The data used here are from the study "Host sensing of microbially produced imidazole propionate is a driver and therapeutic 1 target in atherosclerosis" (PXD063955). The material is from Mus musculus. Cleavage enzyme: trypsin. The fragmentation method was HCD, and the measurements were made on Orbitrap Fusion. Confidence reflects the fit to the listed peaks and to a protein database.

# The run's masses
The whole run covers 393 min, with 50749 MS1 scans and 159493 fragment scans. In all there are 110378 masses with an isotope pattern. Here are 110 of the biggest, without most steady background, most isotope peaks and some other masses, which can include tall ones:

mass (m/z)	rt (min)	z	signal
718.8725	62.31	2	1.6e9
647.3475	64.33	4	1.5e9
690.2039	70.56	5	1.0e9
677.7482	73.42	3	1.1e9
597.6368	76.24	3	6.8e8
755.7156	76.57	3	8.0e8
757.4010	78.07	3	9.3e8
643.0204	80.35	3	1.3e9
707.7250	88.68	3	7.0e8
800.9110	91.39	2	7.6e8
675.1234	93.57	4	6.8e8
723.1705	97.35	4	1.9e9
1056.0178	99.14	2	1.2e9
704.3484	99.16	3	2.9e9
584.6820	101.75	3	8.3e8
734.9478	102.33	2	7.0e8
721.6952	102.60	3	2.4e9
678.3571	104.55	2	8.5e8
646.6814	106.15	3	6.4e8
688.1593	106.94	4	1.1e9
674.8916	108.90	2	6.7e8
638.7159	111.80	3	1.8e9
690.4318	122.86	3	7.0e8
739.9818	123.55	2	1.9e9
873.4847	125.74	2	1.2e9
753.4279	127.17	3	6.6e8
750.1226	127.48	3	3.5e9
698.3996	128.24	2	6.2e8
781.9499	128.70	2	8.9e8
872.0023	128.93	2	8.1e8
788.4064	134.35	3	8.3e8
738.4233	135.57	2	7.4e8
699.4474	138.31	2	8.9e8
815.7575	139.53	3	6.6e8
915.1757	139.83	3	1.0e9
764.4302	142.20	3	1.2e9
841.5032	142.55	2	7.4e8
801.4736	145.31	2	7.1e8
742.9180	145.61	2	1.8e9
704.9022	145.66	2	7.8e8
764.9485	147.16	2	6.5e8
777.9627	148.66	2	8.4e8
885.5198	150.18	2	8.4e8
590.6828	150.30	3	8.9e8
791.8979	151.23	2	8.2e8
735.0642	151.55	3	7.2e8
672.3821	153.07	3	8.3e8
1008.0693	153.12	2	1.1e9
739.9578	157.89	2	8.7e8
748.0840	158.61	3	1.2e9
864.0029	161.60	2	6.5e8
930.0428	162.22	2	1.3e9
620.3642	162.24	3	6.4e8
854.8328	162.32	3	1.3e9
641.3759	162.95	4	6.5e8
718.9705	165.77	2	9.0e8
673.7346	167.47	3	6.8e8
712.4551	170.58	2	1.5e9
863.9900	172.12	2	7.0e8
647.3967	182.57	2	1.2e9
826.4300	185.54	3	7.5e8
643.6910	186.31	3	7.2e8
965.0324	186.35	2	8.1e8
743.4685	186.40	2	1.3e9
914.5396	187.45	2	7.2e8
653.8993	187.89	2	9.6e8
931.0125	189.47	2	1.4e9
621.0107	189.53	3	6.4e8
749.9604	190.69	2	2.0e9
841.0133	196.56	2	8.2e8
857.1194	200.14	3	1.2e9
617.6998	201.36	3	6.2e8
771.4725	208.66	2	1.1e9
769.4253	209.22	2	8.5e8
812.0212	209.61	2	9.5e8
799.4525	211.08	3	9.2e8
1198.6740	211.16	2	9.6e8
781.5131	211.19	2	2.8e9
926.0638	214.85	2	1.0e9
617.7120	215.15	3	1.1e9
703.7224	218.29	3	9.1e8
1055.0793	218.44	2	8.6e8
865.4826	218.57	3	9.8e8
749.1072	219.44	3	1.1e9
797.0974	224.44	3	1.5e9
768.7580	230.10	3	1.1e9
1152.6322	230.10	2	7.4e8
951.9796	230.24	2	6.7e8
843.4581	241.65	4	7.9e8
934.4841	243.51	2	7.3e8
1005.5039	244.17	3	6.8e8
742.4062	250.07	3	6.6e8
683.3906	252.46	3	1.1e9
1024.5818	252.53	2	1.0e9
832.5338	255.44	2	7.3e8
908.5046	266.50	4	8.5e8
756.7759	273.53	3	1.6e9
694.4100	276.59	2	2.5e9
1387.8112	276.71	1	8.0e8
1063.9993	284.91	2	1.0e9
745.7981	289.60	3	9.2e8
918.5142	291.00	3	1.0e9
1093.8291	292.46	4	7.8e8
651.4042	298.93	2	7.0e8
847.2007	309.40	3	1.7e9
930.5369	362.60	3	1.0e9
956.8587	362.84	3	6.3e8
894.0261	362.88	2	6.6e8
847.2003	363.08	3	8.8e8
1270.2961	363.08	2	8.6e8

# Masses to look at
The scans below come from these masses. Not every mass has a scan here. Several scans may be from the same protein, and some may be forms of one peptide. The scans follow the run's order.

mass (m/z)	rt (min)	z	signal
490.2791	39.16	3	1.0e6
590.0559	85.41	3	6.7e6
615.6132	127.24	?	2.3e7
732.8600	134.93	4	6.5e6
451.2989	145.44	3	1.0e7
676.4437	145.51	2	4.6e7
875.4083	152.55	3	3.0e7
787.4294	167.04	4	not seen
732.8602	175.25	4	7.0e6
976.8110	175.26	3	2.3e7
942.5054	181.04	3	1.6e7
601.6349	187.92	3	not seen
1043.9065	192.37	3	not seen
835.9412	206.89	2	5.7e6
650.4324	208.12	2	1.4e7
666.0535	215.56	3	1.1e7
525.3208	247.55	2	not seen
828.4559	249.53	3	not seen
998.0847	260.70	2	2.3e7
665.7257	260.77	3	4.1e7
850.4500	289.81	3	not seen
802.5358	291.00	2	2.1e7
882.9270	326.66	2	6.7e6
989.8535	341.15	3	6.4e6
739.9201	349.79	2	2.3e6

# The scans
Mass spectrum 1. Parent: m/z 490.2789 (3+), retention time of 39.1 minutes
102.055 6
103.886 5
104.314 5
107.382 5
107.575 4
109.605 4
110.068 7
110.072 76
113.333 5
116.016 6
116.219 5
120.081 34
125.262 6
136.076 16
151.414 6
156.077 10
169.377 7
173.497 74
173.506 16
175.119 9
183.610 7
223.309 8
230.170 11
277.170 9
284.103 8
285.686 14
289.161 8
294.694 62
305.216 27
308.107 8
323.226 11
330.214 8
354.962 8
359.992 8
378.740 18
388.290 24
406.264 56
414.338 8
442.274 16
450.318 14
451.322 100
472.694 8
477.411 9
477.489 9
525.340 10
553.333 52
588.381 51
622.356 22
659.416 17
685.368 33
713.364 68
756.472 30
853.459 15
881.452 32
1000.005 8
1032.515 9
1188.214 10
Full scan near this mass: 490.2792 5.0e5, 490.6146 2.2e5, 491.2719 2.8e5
Matched peaks:
  110.072 imm H
  120.081 imm F
  294.694 y2²⁺
  305.216 intact tag
  308.107 FC[Carbamidomethyl] internal
  330.214 y3²⁺
  378.740 y4²⁺
  406.264 b1
  451.322 y1
  525.340 a2
  553.333 b2
  588.381 y2
  659.416 y3
  685.368 a3
  713.364 b3
  756.472 y4
  853.459 a5
  881.452 b5
Best hit: [TMTpro]-TFC[Carbamidomethyl]PAHK[TMTpro], probability 0.99
Protein: Fatty acid synthase (Fasn, P19096)

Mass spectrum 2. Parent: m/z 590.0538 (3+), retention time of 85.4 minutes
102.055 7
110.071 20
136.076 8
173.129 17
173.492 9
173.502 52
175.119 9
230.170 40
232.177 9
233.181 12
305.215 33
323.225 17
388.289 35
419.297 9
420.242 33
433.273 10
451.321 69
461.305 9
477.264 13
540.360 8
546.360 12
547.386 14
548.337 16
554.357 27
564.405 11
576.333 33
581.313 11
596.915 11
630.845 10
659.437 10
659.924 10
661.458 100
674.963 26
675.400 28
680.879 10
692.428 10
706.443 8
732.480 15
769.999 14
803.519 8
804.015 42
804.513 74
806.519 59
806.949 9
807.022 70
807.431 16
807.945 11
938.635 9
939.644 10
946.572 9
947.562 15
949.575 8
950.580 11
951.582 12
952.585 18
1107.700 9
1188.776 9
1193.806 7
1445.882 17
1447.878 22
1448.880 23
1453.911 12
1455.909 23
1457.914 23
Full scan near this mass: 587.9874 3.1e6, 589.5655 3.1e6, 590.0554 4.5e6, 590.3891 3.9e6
Matched peaks:
  305.215 intact tag
  420.242 b1
  451.321 y1
  477.264 b2
  547.386 y4²⁺
  548.337 a3
  554.357 b5²⁺
  564.405 y2
  576.333 b3
  596.915 y5²⁺
  661.458 y3
  674.963 y7²⁺
  675.400 b4
  1107.700 b5
Best hit: [TMTpro]-DGVVK[TMTpro]PLK[TMTpro], probability 0.99
Protein: Fatty acid synthase (Fasn, P19096)

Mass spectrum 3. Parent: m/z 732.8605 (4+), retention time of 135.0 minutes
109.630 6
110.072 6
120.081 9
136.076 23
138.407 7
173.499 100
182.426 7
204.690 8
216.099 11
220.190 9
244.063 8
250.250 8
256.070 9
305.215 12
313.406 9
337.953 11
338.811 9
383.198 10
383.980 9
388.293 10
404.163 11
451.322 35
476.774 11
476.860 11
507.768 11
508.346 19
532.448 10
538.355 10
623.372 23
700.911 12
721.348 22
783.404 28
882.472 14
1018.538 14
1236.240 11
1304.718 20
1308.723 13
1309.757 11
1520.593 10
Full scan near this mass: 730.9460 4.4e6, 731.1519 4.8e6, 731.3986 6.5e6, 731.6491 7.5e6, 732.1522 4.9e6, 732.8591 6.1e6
Matched peaks:
  136.076 imm Y
  216.099 GGT internal
  305.215 intact tag
  383.198 y4-H2O²⁺
  451.322 y1
  508.346 y2
  623.372 y3
  783.404 y4
  882.472 y5
Best hit: [TMTpro]-TGGTYGEDLGADYNLSQVC[Carbamidomethyl]DGK[TMTpro], probability 0.60; else other, probability 0.40
Protein: Fatty acid synthase (Fasn, P19096), if the peptide is right

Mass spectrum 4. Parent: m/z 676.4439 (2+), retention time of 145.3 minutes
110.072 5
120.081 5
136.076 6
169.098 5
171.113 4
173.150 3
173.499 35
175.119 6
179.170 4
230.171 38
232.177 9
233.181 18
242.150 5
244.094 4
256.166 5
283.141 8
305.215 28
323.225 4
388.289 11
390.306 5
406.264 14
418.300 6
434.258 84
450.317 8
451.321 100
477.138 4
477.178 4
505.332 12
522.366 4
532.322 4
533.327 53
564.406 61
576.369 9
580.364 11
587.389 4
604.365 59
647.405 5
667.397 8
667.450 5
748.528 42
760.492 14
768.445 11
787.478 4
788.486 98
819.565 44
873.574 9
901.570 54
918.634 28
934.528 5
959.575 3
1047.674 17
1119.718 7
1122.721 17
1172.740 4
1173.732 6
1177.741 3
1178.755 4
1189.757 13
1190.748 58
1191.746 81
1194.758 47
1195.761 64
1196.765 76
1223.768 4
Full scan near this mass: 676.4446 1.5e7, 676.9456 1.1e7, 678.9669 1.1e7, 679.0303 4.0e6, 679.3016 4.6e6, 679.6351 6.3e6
Matched peaks:
  171.113 VA internal
  242.150 VAA internal
  256.166 AAL internal
  305.215 intact tag
  406.264 a1
  434.258 b1
  451.321 y1
  505.332 a2
  533.327 b2
  564.406 y2
  576.369 a3
  604.365 b3
  748.528 y4
  760.492 a5
  788.486 b5
  819.565 y5
  873.574 a6
  901.570 b6
  918.634 y6
Best hit: [TMTpro]-EVAALLK[TMTpro], probability 0.95
Protein: Fatty acid synthase (Fasn, P19096) (or a close relative)

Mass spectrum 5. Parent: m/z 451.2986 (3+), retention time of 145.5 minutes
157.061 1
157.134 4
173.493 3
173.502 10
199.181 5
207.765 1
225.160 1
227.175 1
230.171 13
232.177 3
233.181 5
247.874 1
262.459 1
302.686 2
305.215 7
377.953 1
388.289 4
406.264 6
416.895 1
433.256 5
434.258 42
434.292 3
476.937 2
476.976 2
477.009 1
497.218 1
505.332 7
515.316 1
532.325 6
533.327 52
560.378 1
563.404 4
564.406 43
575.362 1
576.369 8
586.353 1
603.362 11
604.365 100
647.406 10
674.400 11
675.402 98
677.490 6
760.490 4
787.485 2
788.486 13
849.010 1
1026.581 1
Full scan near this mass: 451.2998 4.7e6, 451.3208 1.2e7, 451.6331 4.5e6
The same neutral mass as scan 4, at another charge and at about the same time. Recurring here: that scan's b1, b2, b3, b5 and y2.
Matched peaks:
  199.181 LL-CO internal
  227.175 LL internal
  305.215 intact tag
  406.264 a1
  434.258 b1
  434.292 y1-NH3
  505.332 a2
  515.316 b2-H2O
  533.327 b2
  564.406 y2
  576.369 a3
  586.353 b3-H2O
  604.365 b3
  647.406 a4
  675.402 b4
  677.490 y3
  760.490 a5
  788.486 b5
Best hit: [TMTpro]-EVAALLK[TMTpro], probability 0.95
Protein: Fatty acid synthase (Fasn, P19096) (or a close relative)

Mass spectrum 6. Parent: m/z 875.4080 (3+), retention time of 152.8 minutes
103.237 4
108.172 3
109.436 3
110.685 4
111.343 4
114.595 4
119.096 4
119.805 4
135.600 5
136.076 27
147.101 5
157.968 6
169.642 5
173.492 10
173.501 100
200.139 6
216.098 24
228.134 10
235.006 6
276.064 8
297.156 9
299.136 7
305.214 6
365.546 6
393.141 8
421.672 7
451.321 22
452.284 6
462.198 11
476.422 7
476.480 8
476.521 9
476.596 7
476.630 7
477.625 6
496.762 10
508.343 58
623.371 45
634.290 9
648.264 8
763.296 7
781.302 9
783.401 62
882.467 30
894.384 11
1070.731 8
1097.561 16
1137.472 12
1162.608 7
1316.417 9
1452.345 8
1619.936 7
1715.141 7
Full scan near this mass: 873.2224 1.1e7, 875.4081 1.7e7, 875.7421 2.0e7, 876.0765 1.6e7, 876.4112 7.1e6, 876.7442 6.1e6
Matched peaks:
  136.076 imm Y
  200.139 NL-CO internal
  216.098 b3
  228.134 NL internal
  276.064 C[Carbamidomethyl]D internal
  299.136 b4-H2O
  305.214 intact tag
  393.141 DYN internal
  451.321 y1
  462.198 b5-H2O
  496.762 y6-H2O²⁺
  508.343 y2
  623.371 y3
  648.264 b7-H2O
  763.296 b8-H2O
  781.302 b8
  783.401 y4
  882.467 y5
  894.384 b9
  1097.561 y7
  1137.472 b12
Best hit: TGGTYGEDLGADYNLSQVC[Carbamidomethyl]DGK[TMTpro], probability 0.90
Protein: Fatty acid synthase (Fasn, P19096)

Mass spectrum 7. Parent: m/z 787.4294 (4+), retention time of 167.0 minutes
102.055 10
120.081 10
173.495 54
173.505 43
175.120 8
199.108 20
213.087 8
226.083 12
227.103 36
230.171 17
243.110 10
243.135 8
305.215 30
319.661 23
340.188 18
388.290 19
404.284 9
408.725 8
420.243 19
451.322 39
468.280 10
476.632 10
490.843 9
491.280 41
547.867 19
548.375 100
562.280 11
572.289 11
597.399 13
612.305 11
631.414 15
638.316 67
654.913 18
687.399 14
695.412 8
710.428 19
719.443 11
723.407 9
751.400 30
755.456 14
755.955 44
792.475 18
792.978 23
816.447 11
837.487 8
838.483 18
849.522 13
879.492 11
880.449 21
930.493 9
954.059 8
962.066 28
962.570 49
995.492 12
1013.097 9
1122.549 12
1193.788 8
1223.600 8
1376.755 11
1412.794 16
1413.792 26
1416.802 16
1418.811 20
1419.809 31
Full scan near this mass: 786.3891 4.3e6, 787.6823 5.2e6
Matched peaks:
  102.055 imm E
  120.081 imm F
  305.215 intact tag
  340.188 PEL internal
  420.243 b1
  451.322 y1
  490.843 y3²⁺
  491.280 b2
  547.867 y4²⁺
  548.375 y2
  597.399 y5²⁺
  638.316 b3
  654.913 y6²⁺
  687.399 b4-CH4SO
  710.428 y7-NH3²⁺
  723.407 a4
  751.400 b4
  792.475 y8²⁺
  792.978 y8²⁺ 13C
  816.447 b5-CH4SO
  880.449 b5
  930.493 b6-CH4SO
  962.066 y11²⁺
  962.570 y11²⁺ 13C
  1122.549 b7
  1193.788 y5
  1223.600 b8
Best hit: [TMTpro]-DAM[Oxidation]LENQTPELFQDVNK[TMTpro]PK[TMTpro] at M+1, probability 0.50; else [TMTpro]-DAM[Oxidation]LENQTPELFQ[Deamidated]DVNK[TMTpro]PK[TMTpro], probability 0.40
The 1 Da shift has two readings: isotope or deamidation.
Protein: Fatty acid synthase (Fasn, P19096)

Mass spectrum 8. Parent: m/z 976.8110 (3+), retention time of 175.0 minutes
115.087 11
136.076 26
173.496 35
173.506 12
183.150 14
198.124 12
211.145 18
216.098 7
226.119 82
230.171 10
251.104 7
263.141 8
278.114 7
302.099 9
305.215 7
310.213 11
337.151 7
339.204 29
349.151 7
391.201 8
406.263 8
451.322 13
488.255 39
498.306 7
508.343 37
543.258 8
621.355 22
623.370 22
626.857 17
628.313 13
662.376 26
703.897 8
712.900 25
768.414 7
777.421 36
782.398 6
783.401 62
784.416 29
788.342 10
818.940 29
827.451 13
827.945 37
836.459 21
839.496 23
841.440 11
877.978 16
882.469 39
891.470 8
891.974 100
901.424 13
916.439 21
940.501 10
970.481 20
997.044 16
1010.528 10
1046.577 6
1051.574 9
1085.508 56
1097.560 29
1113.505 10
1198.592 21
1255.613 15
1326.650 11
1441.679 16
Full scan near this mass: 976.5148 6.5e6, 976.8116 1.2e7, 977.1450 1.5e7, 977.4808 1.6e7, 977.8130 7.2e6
Compared with scan 6, this peptide measures about 304.21 Da heavier. Shared peaks include scan 6's y1, y2, y3, y4, y5 and y7. Shifted by that mass: scan 6's b8 to 1085.508, b9 to 1198.592, b12 to 1441.679.
Matched peaks:
  136.076 imm Y
  216.098 GGT internal
  302.099 GED internal
  305.215 intact tag
  391.201 YNL internal
  406.263 b1
  451.322 y1
  508.343 y2
  621.355 b4
  623.370 y3
  783.401 y4
  784.416 b5
  841.440 b6
  882.469 y5
  970.481 b7
  1010.528 y6
  1085.508 b8
  1097.560 y7
  1198.592 b9
  1255.613 b10
  1326.650 b11
  1441.679 b12
Best hit: [TMTpro]-TGGTYGEDLGADYNLSQVC[Carbamidomethyl]DGK[TMTpro], probability 0.99
Protein: Fatty acid synthase (Fasn, P19096)

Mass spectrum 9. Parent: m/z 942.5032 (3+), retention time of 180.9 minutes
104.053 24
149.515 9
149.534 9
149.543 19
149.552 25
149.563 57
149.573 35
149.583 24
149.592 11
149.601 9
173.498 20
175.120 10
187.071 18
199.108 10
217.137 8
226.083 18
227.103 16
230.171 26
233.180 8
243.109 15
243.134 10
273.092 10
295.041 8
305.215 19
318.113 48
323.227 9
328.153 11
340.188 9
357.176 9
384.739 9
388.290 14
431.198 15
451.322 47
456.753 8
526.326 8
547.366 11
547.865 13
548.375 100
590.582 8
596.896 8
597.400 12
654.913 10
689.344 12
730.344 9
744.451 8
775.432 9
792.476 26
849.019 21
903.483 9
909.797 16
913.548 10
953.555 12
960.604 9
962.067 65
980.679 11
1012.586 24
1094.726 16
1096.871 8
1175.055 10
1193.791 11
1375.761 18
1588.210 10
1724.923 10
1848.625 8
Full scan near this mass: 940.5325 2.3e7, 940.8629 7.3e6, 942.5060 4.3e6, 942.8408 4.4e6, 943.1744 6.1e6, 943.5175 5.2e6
Matched peaks:
  104.053 imm M
  187.071 b2
  199.108 TP internal
  227.103 PE internal
  243.109 NQ internal
  243.134 LE internal
  305.215 intact tag
  318.113 b3
  328.153 TPE internal
  340.188 PEL internal
  357.176 LEN internal
  431.198 b4
  451.322 y1
  547.865 y4²⁺
  548.375 y2
  597.400 y5²⁺
  654.913 y6²⁺
  730.344 PELFQD internal
  792.476 y8²⁺
  849.019 y9²⁺
  913.548 y10²⁺
  953.555 y11-NH3²⁺
  962.067 y11²⁺
  980.679 y3
  1012.586 y12²⁺
  1094.726 y4
  1193.791 y5
Best hit: DAMLENQTPELFQDVNK[TMTpro]PK[TMTpro], probability 0.99
Protein: Fatty acid synthase (Fasn, P19096)

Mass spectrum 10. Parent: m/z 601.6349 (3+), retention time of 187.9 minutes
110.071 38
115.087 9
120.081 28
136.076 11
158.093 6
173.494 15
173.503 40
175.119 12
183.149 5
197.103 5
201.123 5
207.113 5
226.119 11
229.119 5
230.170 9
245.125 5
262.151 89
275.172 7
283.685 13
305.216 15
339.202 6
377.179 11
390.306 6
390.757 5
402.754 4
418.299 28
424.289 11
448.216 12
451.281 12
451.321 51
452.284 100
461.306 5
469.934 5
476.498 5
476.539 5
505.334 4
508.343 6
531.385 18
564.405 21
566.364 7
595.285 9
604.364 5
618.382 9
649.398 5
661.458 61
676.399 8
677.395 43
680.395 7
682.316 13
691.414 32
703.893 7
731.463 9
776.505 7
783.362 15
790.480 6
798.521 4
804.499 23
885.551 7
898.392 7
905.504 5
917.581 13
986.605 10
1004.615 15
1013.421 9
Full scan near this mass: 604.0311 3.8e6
Matched peaks:
  120.081 imm F
  158.093 y1-NH3
  175.119 y1
  245.125 y2-NH3
  262.151 y2
  305.216 intact tag
  339.202 PQL internal
  377.179 y3
  424.289 a1
  448.216 y4
  452.284 b1
  595.285 y5
  649.398 a3
  677.395 b3
  682.316 y6
  783.362 y7
  790.480 b4
  898.392 y8
  905.504 b5
  1013.421 y9
Best hit: [TMTpro]-FPQLDDTSFAN[Deamidated]SR, probability 0.99
Protein: Fatty acid synthase (Fasn, P19096)

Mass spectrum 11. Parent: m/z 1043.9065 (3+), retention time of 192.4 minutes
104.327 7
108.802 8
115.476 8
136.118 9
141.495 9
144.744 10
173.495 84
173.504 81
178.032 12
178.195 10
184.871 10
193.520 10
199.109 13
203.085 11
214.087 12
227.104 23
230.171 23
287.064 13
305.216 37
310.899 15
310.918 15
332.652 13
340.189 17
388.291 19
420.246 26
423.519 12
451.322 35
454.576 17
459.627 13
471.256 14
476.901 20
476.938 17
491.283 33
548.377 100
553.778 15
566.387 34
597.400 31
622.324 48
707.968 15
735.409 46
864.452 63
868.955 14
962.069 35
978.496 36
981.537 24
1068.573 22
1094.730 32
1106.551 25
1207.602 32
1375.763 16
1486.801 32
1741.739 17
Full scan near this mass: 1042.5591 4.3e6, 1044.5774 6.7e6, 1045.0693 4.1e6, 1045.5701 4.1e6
Compared with scan 9, this peptide measures about 304.21 Da heavier. The peaks in common include scan 9's y1, y2, y4, y5²⁺ and y11²⁺. Moved by the same mass: that scan's b2 to 491.283, b3 to 622.324, b4 to 735.409.
Matched peaks:
  199.109 TP internal
  203.085 AM internal
  227.104 PE internal
  305.216 intact tag
  340.189 PEL internal
  420.246 b1
  451.322 y1
  491.283 b2
  548.377 y2
  597.400 y5²⁺
  622.324 b3
  735.409 b4
  864.452 b5
  962.069 y11²⁺
  978.496 b6
  1094.730 y4
  1106.551 b7
  1207.602 b8
Best hit: [TMTpro]-DAMLENQTPELFQDVNK[TMTpro]PK[TMTpro], probability 0.99
Protein: Fatty acid synthase (Fasn, P19096)

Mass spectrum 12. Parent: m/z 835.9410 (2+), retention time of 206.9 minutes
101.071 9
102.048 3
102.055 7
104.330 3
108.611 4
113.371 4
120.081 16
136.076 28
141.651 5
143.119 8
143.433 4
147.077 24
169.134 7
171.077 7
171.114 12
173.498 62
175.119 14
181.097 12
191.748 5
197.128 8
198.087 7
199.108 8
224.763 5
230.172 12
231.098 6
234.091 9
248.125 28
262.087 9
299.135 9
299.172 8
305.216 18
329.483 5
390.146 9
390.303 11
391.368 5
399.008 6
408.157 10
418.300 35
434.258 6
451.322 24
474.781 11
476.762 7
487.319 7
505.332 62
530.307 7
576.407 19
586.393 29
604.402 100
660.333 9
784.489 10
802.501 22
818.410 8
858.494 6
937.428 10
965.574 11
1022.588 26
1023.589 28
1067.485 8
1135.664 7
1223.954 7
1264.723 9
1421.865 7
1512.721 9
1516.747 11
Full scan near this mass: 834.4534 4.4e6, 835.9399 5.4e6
Matched peaks:
  101.071 imm Q
  136.076 imm Y
  143.119 GL-CO internal
  147.077 y1
  169.134 VP-CO internal
  171.114 GL internal
  181.097 PT-H2O internal
  197.128 VP internal
  199.108 PT internal
  231.098 y2-NH3
  234.091 C[Carbamidomethyl]T-CO internal
  248.125 y2
  262.087 C[Carbamidomethyl]T internal
  299.172 GLQ internal
  305.216 intact tag
  390.146 y3-H2O
  390.303 a1
  408.157 y3
  418.300 b1
  487.319 b2-H2O
  505.332 b2
  576.407 a3
  586.393 b3-H2O
  604.402 b3
  660.333 PTYGLQ internal
  784.489 b5-H2O
  802.501 b5
  965.574 b6
  1022.588 b7
  1023.589 b7 13C
  1067.485 y9
  1135.664 b8
Best hit: [TMTpro]-LSVPTYGLQC[Carbamidomethyl]TQ, probability 0.99
Protein: Fatty acid synthase (Fasn, P19096)

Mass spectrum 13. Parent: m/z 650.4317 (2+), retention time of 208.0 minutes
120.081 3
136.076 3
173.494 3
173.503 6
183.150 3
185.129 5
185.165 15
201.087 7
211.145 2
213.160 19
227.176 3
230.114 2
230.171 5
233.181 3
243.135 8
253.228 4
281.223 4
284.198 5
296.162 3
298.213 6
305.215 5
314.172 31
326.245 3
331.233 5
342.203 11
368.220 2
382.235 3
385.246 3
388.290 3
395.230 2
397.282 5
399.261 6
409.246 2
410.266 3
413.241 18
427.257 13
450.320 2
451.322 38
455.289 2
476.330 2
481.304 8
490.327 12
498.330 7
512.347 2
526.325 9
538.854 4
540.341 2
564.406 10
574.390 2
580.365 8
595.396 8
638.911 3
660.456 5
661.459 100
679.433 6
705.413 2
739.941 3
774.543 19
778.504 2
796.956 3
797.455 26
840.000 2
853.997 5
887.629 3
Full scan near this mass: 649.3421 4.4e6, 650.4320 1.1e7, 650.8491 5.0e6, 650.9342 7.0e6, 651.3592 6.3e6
Matched peaks:
  183.150 LP-CO internal
  185.129 AL internal
  185.165 a2
  201.087 EA internal
  211.145 LP internal
  213.160 b2
  227.176 LL internal
  243.135 LE internal
  296.162 LEA-H2O internal
  298.213 ALL internal
  305.215 intact tag
  314.172 LEA internal
  342.203 b3
  385.246 a4
  395.230 b4-H2O
  413.241 b4
  427.257 LEAL internal
  451.322 y1
  498.330 a5
  526.325 b5
  564.406 y2
  661.459 y3
  774.543 y4
  887.629 y5
Best hit: VLEALLPLK[TMTpro], probability 0.99
Protein: Fatty acid synthase (Fasn, P19096)

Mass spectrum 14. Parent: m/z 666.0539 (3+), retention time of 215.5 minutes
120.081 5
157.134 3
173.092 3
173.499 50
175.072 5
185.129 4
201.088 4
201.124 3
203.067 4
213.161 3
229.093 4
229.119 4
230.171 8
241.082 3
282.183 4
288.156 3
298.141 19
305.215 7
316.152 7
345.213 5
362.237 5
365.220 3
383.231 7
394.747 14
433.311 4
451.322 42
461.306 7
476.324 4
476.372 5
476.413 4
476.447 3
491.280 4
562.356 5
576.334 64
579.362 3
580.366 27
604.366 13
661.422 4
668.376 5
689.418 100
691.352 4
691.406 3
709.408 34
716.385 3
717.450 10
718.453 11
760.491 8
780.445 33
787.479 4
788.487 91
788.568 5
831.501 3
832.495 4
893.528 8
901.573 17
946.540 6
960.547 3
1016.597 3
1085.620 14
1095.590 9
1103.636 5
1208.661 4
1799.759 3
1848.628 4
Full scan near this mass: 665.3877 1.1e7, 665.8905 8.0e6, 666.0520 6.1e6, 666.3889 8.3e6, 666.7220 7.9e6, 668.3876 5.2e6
Matched peaks:
  157.134 LA-CO internal
  173.092 AE-CO internal
  175.072 N[Deamidated]S-CO internal
  185.129 LA internal
  201.088 AE internal
  201.124 SL internal
  203.067 N[Deamidated]S internal
  213.161 LV internal
  229.119 DL internal
  298.141 LN[Deamidated]S-H2O internal
  305.215 intact tag
  316.152 LN[Deamidated]S internal
  362.237 b1
  433.311 a2
  451.322 y1
  461.306 b2
  562.356 y2-H2O
  576.334 b3
  580.366 y2
  661.422 a4
  689.418 b4
  709.408 y3
  760.491 a5
  780.445 y4
  788.487 b5
  893.528 y5
  901.573 b6
  1016.597 b7
  1085.620 b8-H2O
  1095.590 y7
  1103.636 b8
Best hit: [TMTpro]-GVDLVLN[Deamidated]SLAEEK[TMTpro], probability 0.99
Protein: Fatty acid synthase (Fasn, P19096)

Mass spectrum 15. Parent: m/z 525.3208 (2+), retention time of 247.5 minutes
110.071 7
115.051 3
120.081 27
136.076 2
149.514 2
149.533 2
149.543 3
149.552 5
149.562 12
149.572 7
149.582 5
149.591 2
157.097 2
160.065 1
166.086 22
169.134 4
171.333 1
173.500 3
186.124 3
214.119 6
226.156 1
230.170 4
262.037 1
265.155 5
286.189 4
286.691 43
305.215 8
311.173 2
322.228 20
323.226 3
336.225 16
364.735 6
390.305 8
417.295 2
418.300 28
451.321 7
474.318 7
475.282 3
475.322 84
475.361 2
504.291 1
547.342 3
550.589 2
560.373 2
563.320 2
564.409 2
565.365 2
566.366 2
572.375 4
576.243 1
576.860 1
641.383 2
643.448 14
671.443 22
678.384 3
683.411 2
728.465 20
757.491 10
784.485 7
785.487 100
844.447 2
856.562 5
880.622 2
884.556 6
Matched peaks:
  115.051 GG internal
  120.081 imm F
  157.097 VG internal
  166.086 y1
  214.119 VGG internal
  265.155 y2
  305.215 intact tag
  311.173 GPVG internal
  390.305 a1
  418.300 b1
  475.322 b2
  572.375 b3
  643.448 a4
  671.443 b4
  728.465 b5
  757.491 a6
  785.487 b6
  856.562 a7
  884.556 b7
Best hit: [TMTpro]-LGPVGGVF, probability 0.99
Protein: Fatty acid synthase (Fasn, P19096)

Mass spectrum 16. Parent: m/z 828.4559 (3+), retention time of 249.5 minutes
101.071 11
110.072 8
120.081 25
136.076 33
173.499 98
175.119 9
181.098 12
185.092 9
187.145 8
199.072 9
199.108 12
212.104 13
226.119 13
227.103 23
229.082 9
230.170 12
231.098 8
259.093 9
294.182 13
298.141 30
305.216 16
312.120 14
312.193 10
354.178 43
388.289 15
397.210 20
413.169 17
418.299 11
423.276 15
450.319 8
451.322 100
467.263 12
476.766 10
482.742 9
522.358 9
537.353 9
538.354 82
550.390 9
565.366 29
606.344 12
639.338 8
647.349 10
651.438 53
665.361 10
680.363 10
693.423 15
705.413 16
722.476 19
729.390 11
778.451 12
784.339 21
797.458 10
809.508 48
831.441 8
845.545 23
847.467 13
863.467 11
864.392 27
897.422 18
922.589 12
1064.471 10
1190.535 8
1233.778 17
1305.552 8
Matched peaks:
  101.071 imm Q
  226.119 PGA internal
  231.098 a2
  259.093 b2
  294.182 PTL-H2O internal
  298.141 PEA internal
  305.216 intact tag
  312.193 PTL internal
  354.178 PGAQ internal
  397.210 PEAV internal
  451.322 y1
  538.354 y2
  651.438 y3
  722.476 y4
  784.339 b7
  809.508 y5
  897.422 b8
  922.589 y6
  1233.778 y9
Best hit: EEEPEAVLPGAQPTLISAISK[TMTpro], probability 0.99
Protein: Fatty acid synthase (Fasn, P19096)

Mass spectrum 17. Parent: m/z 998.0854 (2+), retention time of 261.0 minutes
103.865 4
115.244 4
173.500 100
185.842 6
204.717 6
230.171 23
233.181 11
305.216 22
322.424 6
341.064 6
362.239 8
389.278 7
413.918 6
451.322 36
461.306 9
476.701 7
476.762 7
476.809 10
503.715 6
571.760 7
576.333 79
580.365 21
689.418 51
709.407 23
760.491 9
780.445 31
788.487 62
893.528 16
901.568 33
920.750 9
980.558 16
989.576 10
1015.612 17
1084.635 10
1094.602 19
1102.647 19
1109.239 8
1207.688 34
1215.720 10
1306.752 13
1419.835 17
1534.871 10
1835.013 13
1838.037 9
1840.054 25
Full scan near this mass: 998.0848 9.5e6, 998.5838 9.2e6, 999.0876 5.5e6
Relative to scan 14, this peptide measures about 0.98 Da lighter. The peaks in common include scan 14's b4, b5, b6, y1, y2, y3, y4 and y5. Shifted by that mass: that scan's b7 to 1015.612, b8 to 1102.647, y7 to 1094.602.
Matched peaks:
  305.216 intact tag
  362.239 b1
  451.322 y1
  461.306 b2
  576.333 b3
  580.365 y2
  689.418 b4
  709.407 y3
  760.491 a5
  780.445 y4
  788.487 b5
  893.528 y5
  901.568 b6
  980.558 y6
  989.576 precursor-NH3²⁺
  1015.612 b7
  1084.635 b8-H2O
  1094.602 y7
  1102.647 b8
  1207.688 y8
  1215.720 b9
  1306.752 y9
  1419.835 y10
  1534.871 y11
Best hit: [TMTpro]-GVDLVLNSLAEEK[TMTpro], probability 0.99
Protein: Fatty acid synthase (Fasn, P19096)

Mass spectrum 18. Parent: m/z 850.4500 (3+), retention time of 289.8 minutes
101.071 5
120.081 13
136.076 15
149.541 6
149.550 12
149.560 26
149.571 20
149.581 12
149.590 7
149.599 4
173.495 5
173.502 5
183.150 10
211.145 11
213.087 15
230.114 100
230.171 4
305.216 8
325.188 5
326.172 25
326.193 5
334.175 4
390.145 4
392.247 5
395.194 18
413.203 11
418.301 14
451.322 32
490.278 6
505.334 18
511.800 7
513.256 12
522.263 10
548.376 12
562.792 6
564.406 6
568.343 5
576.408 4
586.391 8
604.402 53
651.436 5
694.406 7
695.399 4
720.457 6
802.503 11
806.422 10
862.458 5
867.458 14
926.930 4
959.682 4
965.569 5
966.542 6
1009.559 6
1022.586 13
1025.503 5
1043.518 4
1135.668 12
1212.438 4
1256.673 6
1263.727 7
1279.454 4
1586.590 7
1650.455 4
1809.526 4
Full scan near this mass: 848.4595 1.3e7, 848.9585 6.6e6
Against scan 12, this peptide measures about 878.46 Da heavier. Recurring here: scan 12's b1, b2, b3, b5, b6, b7 and b8.
Matched peaks:
  101.071 imm Q
  136.076 imm Y
  183.150 PL-CO internal
  211.145 PL internal
  213.087 y2-NH3
  230.114 y2
  305.216 intact tag
  325.188 y3-H2O
  326.172 y3-NH3
  334.175 YGL internal
  390.145 QC[Carbamidomethyl]T internal
  413.203 y4-NH3
  418.301 b1
  505.334 b2
  576.408 a3
  586.391 b3-H2O
  604.402 b3
  802.503 b5
  965.569 b6
  1022.586 b7
  1135.668 b8
  1263.727 b9
Best hit: [TMTpro]-LSVPTYGLQC[Carbamidomethyl]TQAAPLDSIPN, probability 0.90
Protein: Fatty acid synthase (Fasn, P19096)

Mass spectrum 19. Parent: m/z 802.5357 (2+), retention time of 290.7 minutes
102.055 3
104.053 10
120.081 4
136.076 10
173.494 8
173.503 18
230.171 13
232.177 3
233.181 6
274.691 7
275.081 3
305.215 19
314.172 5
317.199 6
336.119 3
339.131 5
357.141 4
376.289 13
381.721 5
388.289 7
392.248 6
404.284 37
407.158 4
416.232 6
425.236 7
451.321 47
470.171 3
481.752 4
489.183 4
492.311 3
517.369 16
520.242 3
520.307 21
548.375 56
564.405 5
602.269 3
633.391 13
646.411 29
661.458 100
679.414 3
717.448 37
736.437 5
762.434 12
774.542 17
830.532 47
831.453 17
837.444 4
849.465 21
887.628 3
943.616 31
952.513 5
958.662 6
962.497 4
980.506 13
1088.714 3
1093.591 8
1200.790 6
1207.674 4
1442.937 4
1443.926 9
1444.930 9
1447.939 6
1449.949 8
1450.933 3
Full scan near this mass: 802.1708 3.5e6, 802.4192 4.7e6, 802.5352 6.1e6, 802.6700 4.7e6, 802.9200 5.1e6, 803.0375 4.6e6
Against scan 13, this peptide measures about 304.21 Da heavier. The peaks in common include that scan's y1, y2, y3, y4 and y5. Shifted by that mass: scan 13's b2 to 517.369, b3 to 646.411, b4 to 717.448, b5 to 830.532.
Matched peaks:
  102.055 imm E
  305.215 intact tag
  314.172 LEA internal
  376.289 a1
  404.284 b1
  451.321 y1
  517.369 b2
  564.405 y2
  646.411 b3
  661.458 y3
  717.448 b4
  774.542 y4
  830.532 b5
  887.628 y5
  943.616 b6
  958.662 y6
  1200.790 y8
Best hit: [TMTpro]-VLEALLPLK[TMTpro], probability 0.99
Protein: Fatty acid synthase (Fasn, P19096)

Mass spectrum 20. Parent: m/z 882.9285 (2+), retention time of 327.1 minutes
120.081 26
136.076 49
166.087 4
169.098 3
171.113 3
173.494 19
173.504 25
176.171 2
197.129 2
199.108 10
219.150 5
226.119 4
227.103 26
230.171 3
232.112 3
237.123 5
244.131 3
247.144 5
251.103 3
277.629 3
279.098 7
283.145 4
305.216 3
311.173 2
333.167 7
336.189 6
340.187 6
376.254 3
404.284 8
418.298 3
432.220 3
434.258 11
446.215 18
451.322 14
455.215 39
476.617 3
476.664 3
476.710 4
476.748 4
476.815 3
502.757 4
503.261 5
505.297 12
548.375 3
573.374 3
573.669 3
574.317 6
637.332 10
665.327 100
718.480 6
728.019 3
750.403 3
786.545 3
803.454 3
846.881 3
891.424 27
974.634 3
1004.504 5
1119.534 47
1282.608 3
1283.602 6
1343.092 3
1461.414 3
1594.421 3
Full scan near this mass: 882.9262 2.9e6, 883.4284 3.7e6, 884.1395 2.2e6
Matched peaks:
  120.081 imm F
  136.076 imm Y
  166.087 y1
  171.113 VA internal
  199.108 PE-CO internal
  219.150 FV-CO internal
  227.103 PE internal
  237.123 y2
  247.144 FV internal
  251.103 DY-CO internal
  279.098 DY internal
  305.216 intact tag
  336.189 y3
  340.187 PEL internal
  434.258 b1
  455.215 PELD internal
  505.297 b2
  637.332 a3
  665.327 b3
  891.424 b5
  1004.504 b6
  1119.534 b7
  1282.608 b8
Best hit: [TMTpro]-EAC[Carbamidomethyl]PELDYFVAF, probability 0.99
Protein: Fatty acid synthase (Fasn, P19096)

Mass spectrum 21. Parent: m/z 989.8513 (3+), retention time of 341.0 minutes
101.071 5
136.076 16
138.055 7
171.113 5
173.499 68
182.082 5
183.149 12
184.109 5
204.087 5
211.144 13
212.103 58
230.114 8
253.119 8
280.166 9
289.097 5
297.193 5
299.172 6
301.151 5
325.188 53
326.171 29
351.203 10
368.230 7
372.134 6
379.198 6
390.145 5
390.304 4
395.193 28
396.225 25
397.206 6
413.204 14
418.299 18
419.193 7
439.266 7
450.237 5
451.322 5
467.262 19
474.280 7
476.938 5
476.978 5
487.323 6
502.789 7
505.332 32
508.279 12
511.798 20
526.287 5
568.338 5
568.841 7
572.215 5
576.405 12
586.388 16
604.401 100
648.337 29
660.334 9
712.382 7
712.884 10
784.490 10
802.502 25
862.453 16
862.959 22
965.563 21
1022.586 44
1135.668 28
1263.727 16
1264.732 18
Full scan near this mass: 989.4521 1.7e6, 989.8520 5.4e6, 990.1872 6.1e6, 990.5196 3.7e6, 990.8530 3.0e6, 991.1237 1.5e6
Against scan 18, the neutral mass is about 418.20 Da heavier. Shared peaks include that scan's b1, b2, b3, b5, b6, b7, b8 and b9.
Matched peaks:
  101.071 imm Q
  136.076 imm Y
  182.082 y1
  253.119 y2
  299.172 GLQ internal
  301.151 TQA internal
  325.188 IPN internal
  326.171 PLD internal
  372.134 QC[Carbamidomethyl]T-H2O internal
  390.145 QC[Carbamidomethyl]T internal
  390.304 a1
  396.225 PNLA internal
  397.206 APLD internal
  413.204 PLDS internal
  418.299 b1
  419.193 PTYG internal
  467.262 PNLAA internal
  487.323 b2-H2O
  505.332 b2
  526.287 PLDSI internal
  576.405 a3
  586.388 b3-H2O
  604.401 b3
  648.337 y6
  660.334 PTYGLQ internal
  784.490 b5-H2O
  802.502 b5
  965.563 b6
  1022.586 b7
  1135.668 b8
  1263.727 b9
  1264.732 b9 13C
Best hit: [TMTpro]-LSVPTYGLQC[Carbamidomethyl]TQAAPLDSIPNLAAY, probability 0.90
Protein: Fatty acid synthase (Fasn, P19096)

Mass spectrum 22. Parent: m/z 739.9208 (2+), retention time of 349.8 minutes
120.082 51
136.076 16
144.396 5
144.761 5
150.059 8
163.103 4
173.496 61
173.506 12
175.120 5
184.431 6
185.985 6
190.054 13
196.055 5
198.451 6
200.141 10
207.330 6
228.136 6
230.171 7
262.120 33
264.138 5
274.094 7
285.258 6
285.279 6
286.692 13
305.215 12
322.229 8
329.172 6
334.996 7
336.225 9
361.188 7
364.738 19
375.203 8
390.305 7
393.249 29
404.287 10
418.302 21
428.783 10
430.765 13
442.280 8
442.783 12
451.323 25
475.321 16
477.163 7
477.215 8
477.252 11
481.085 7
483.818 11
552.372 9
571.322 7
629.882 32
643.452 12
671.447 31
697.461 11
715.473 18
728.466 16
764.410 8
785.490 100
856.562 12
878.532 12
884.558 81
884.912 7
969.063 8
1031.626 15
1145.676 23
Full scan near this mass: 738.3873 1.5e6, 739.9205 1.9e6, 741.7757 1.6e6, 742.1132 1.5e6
Against scan 15, this peptide measures about 429.20 Da heavier. Shared peaks include that scan's b1, b2, b4, b5, b6 and b7.
Matched peaks:
  120.082 imm F
  150.059 y1
  305.215 intact tag
  361.188 VFN internal
  375.203 FNL internal
  390.305 a1
  418.302 b1
  475.321 b2
  643.452 a4
  671.447 b4
  728.466 b5
  785.490 b6
  856.562 a7
  884.558 b7
  1031.626 b8
  1145.676 b9
Best hit: [TMTpro]-LGPVGGVFNLAM, probability 0.99
Protein: Fatty acid synthase (Fasn, P19096)

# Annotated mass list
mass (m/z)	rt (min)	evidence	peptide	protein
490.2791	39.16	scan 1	[TMTpro]-TFC[Carbamidomethyl]PAHK[TMTpro]	Fasn
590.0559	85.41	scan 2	[TMTpro]-DGVVK[TMTpro]PLK[TMTpro]	Fasn
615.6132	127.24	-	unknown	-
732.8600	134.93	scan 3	[TMTpro]-TGGTYGEDLGADYNLSQVC[Carbamidomethyl]DGK[TMTpro] (uncertain)	Fasn, if the peptide is right
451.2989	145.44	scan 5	[TMTpro]-EVAALLK[TMTpro]	Fasn (or a close relative)
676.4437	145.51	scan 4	[TMTpro]-EVAALLK[TMTpro]	Fasn (or a close relative)
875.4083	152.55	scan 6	TGGTYGEDLGADYNLSQVC[Carbamidomethyl]DGK[TMTpro]	Fasn
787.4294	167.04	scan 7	[TMTpro]-DAM[Oxidation]LENQTPELFQDVNK[TMTpro]PK[TMTpro] at M+1 (uncertain)	Fasn
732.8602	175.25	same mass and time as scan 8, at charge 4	[TMTpro]-TGGTYGEDLGADYNLSQVC[Carbamidomethyl]DGK[TMTpro]	Fasn
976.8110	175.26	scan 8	[TMTpro]-TGGTYGEDLGADYNLSQVC[Carbamidomethyl]DGK[TMTpro]	Fasn
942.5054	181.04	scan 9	DAMLENQTPELFQDVNK[TMTpro]PK[TMTpro]	Fasn
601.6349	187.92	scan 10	[TMTpro]-FPQLDDTSFAN[Deamidated]SR	Fasn
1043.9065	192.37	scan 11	[TMTpro]-DAMLENQTPELFQDVNK[TMTpro]PK[TMTpro]	Fasn
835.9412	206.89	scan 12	[TMTpro]-LSVPTYGLQC[Carbamidomethyl]TQ	Fasn
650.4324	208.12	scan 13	VLEALLPLK[TMTpro]	Fasn
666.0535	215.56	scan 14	[TMTpro]-GVDLVLN[Deamidated]SLAEEK[TMTpro]	Fasn
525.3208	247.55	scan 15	[TMTpro]-LGPVGGVF	Fasn
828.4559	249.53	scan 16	EEEPEAVLPGAQPTLISAISK[TMTpro]	Fasn
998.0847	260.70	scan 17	[TMTpro]-GVDLVLNSLAEEK[TMTpro]	Fasn
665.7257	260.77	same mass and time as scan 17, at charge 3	[TMTpro]-GVDLVLNSLAEEK[TMTpro]	Fasn
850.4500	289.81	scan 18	[TMTpro]-LSVPTYGLQC[Carbamidomethyl]TQAAPLDSIPN	Fasn
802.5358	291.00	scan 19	[TMTpro]-VLEALLPLK[TMTpro]	Fasn
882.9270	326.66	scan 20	[TMTpro]-EAC[Carbamidomethyl]PELDYFVAF	Fasn
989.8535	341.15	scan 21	[TMTpro]-LSVPTYGLQC[Carbamidomethyl]TQAAPLDSIPNLAAY	Fasn
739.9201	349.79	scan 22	[TMTpro]-LGPVGGVFNLAM	Fasn

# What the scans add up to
- Scans 1, 2, 4, 5, 6, 7, 8, 9, 10, 11, 12, 13, 14, 15, 16, 17, 18, 19, 20, 21 and 22: 15 peptides of Fatty acid synthase (Fasn, P19096). These scans cover residues 1705-1717, 1733-1745, 1802-1808, 1813-1820, 1851-1878, 1955-1966, 1970-1988, 2001-2012, 2257-2281, 2376-2384 and 2443-2464 of its 2504 residues. 1 of the peptides could also come from a close relative. Scan 3 may belong here too.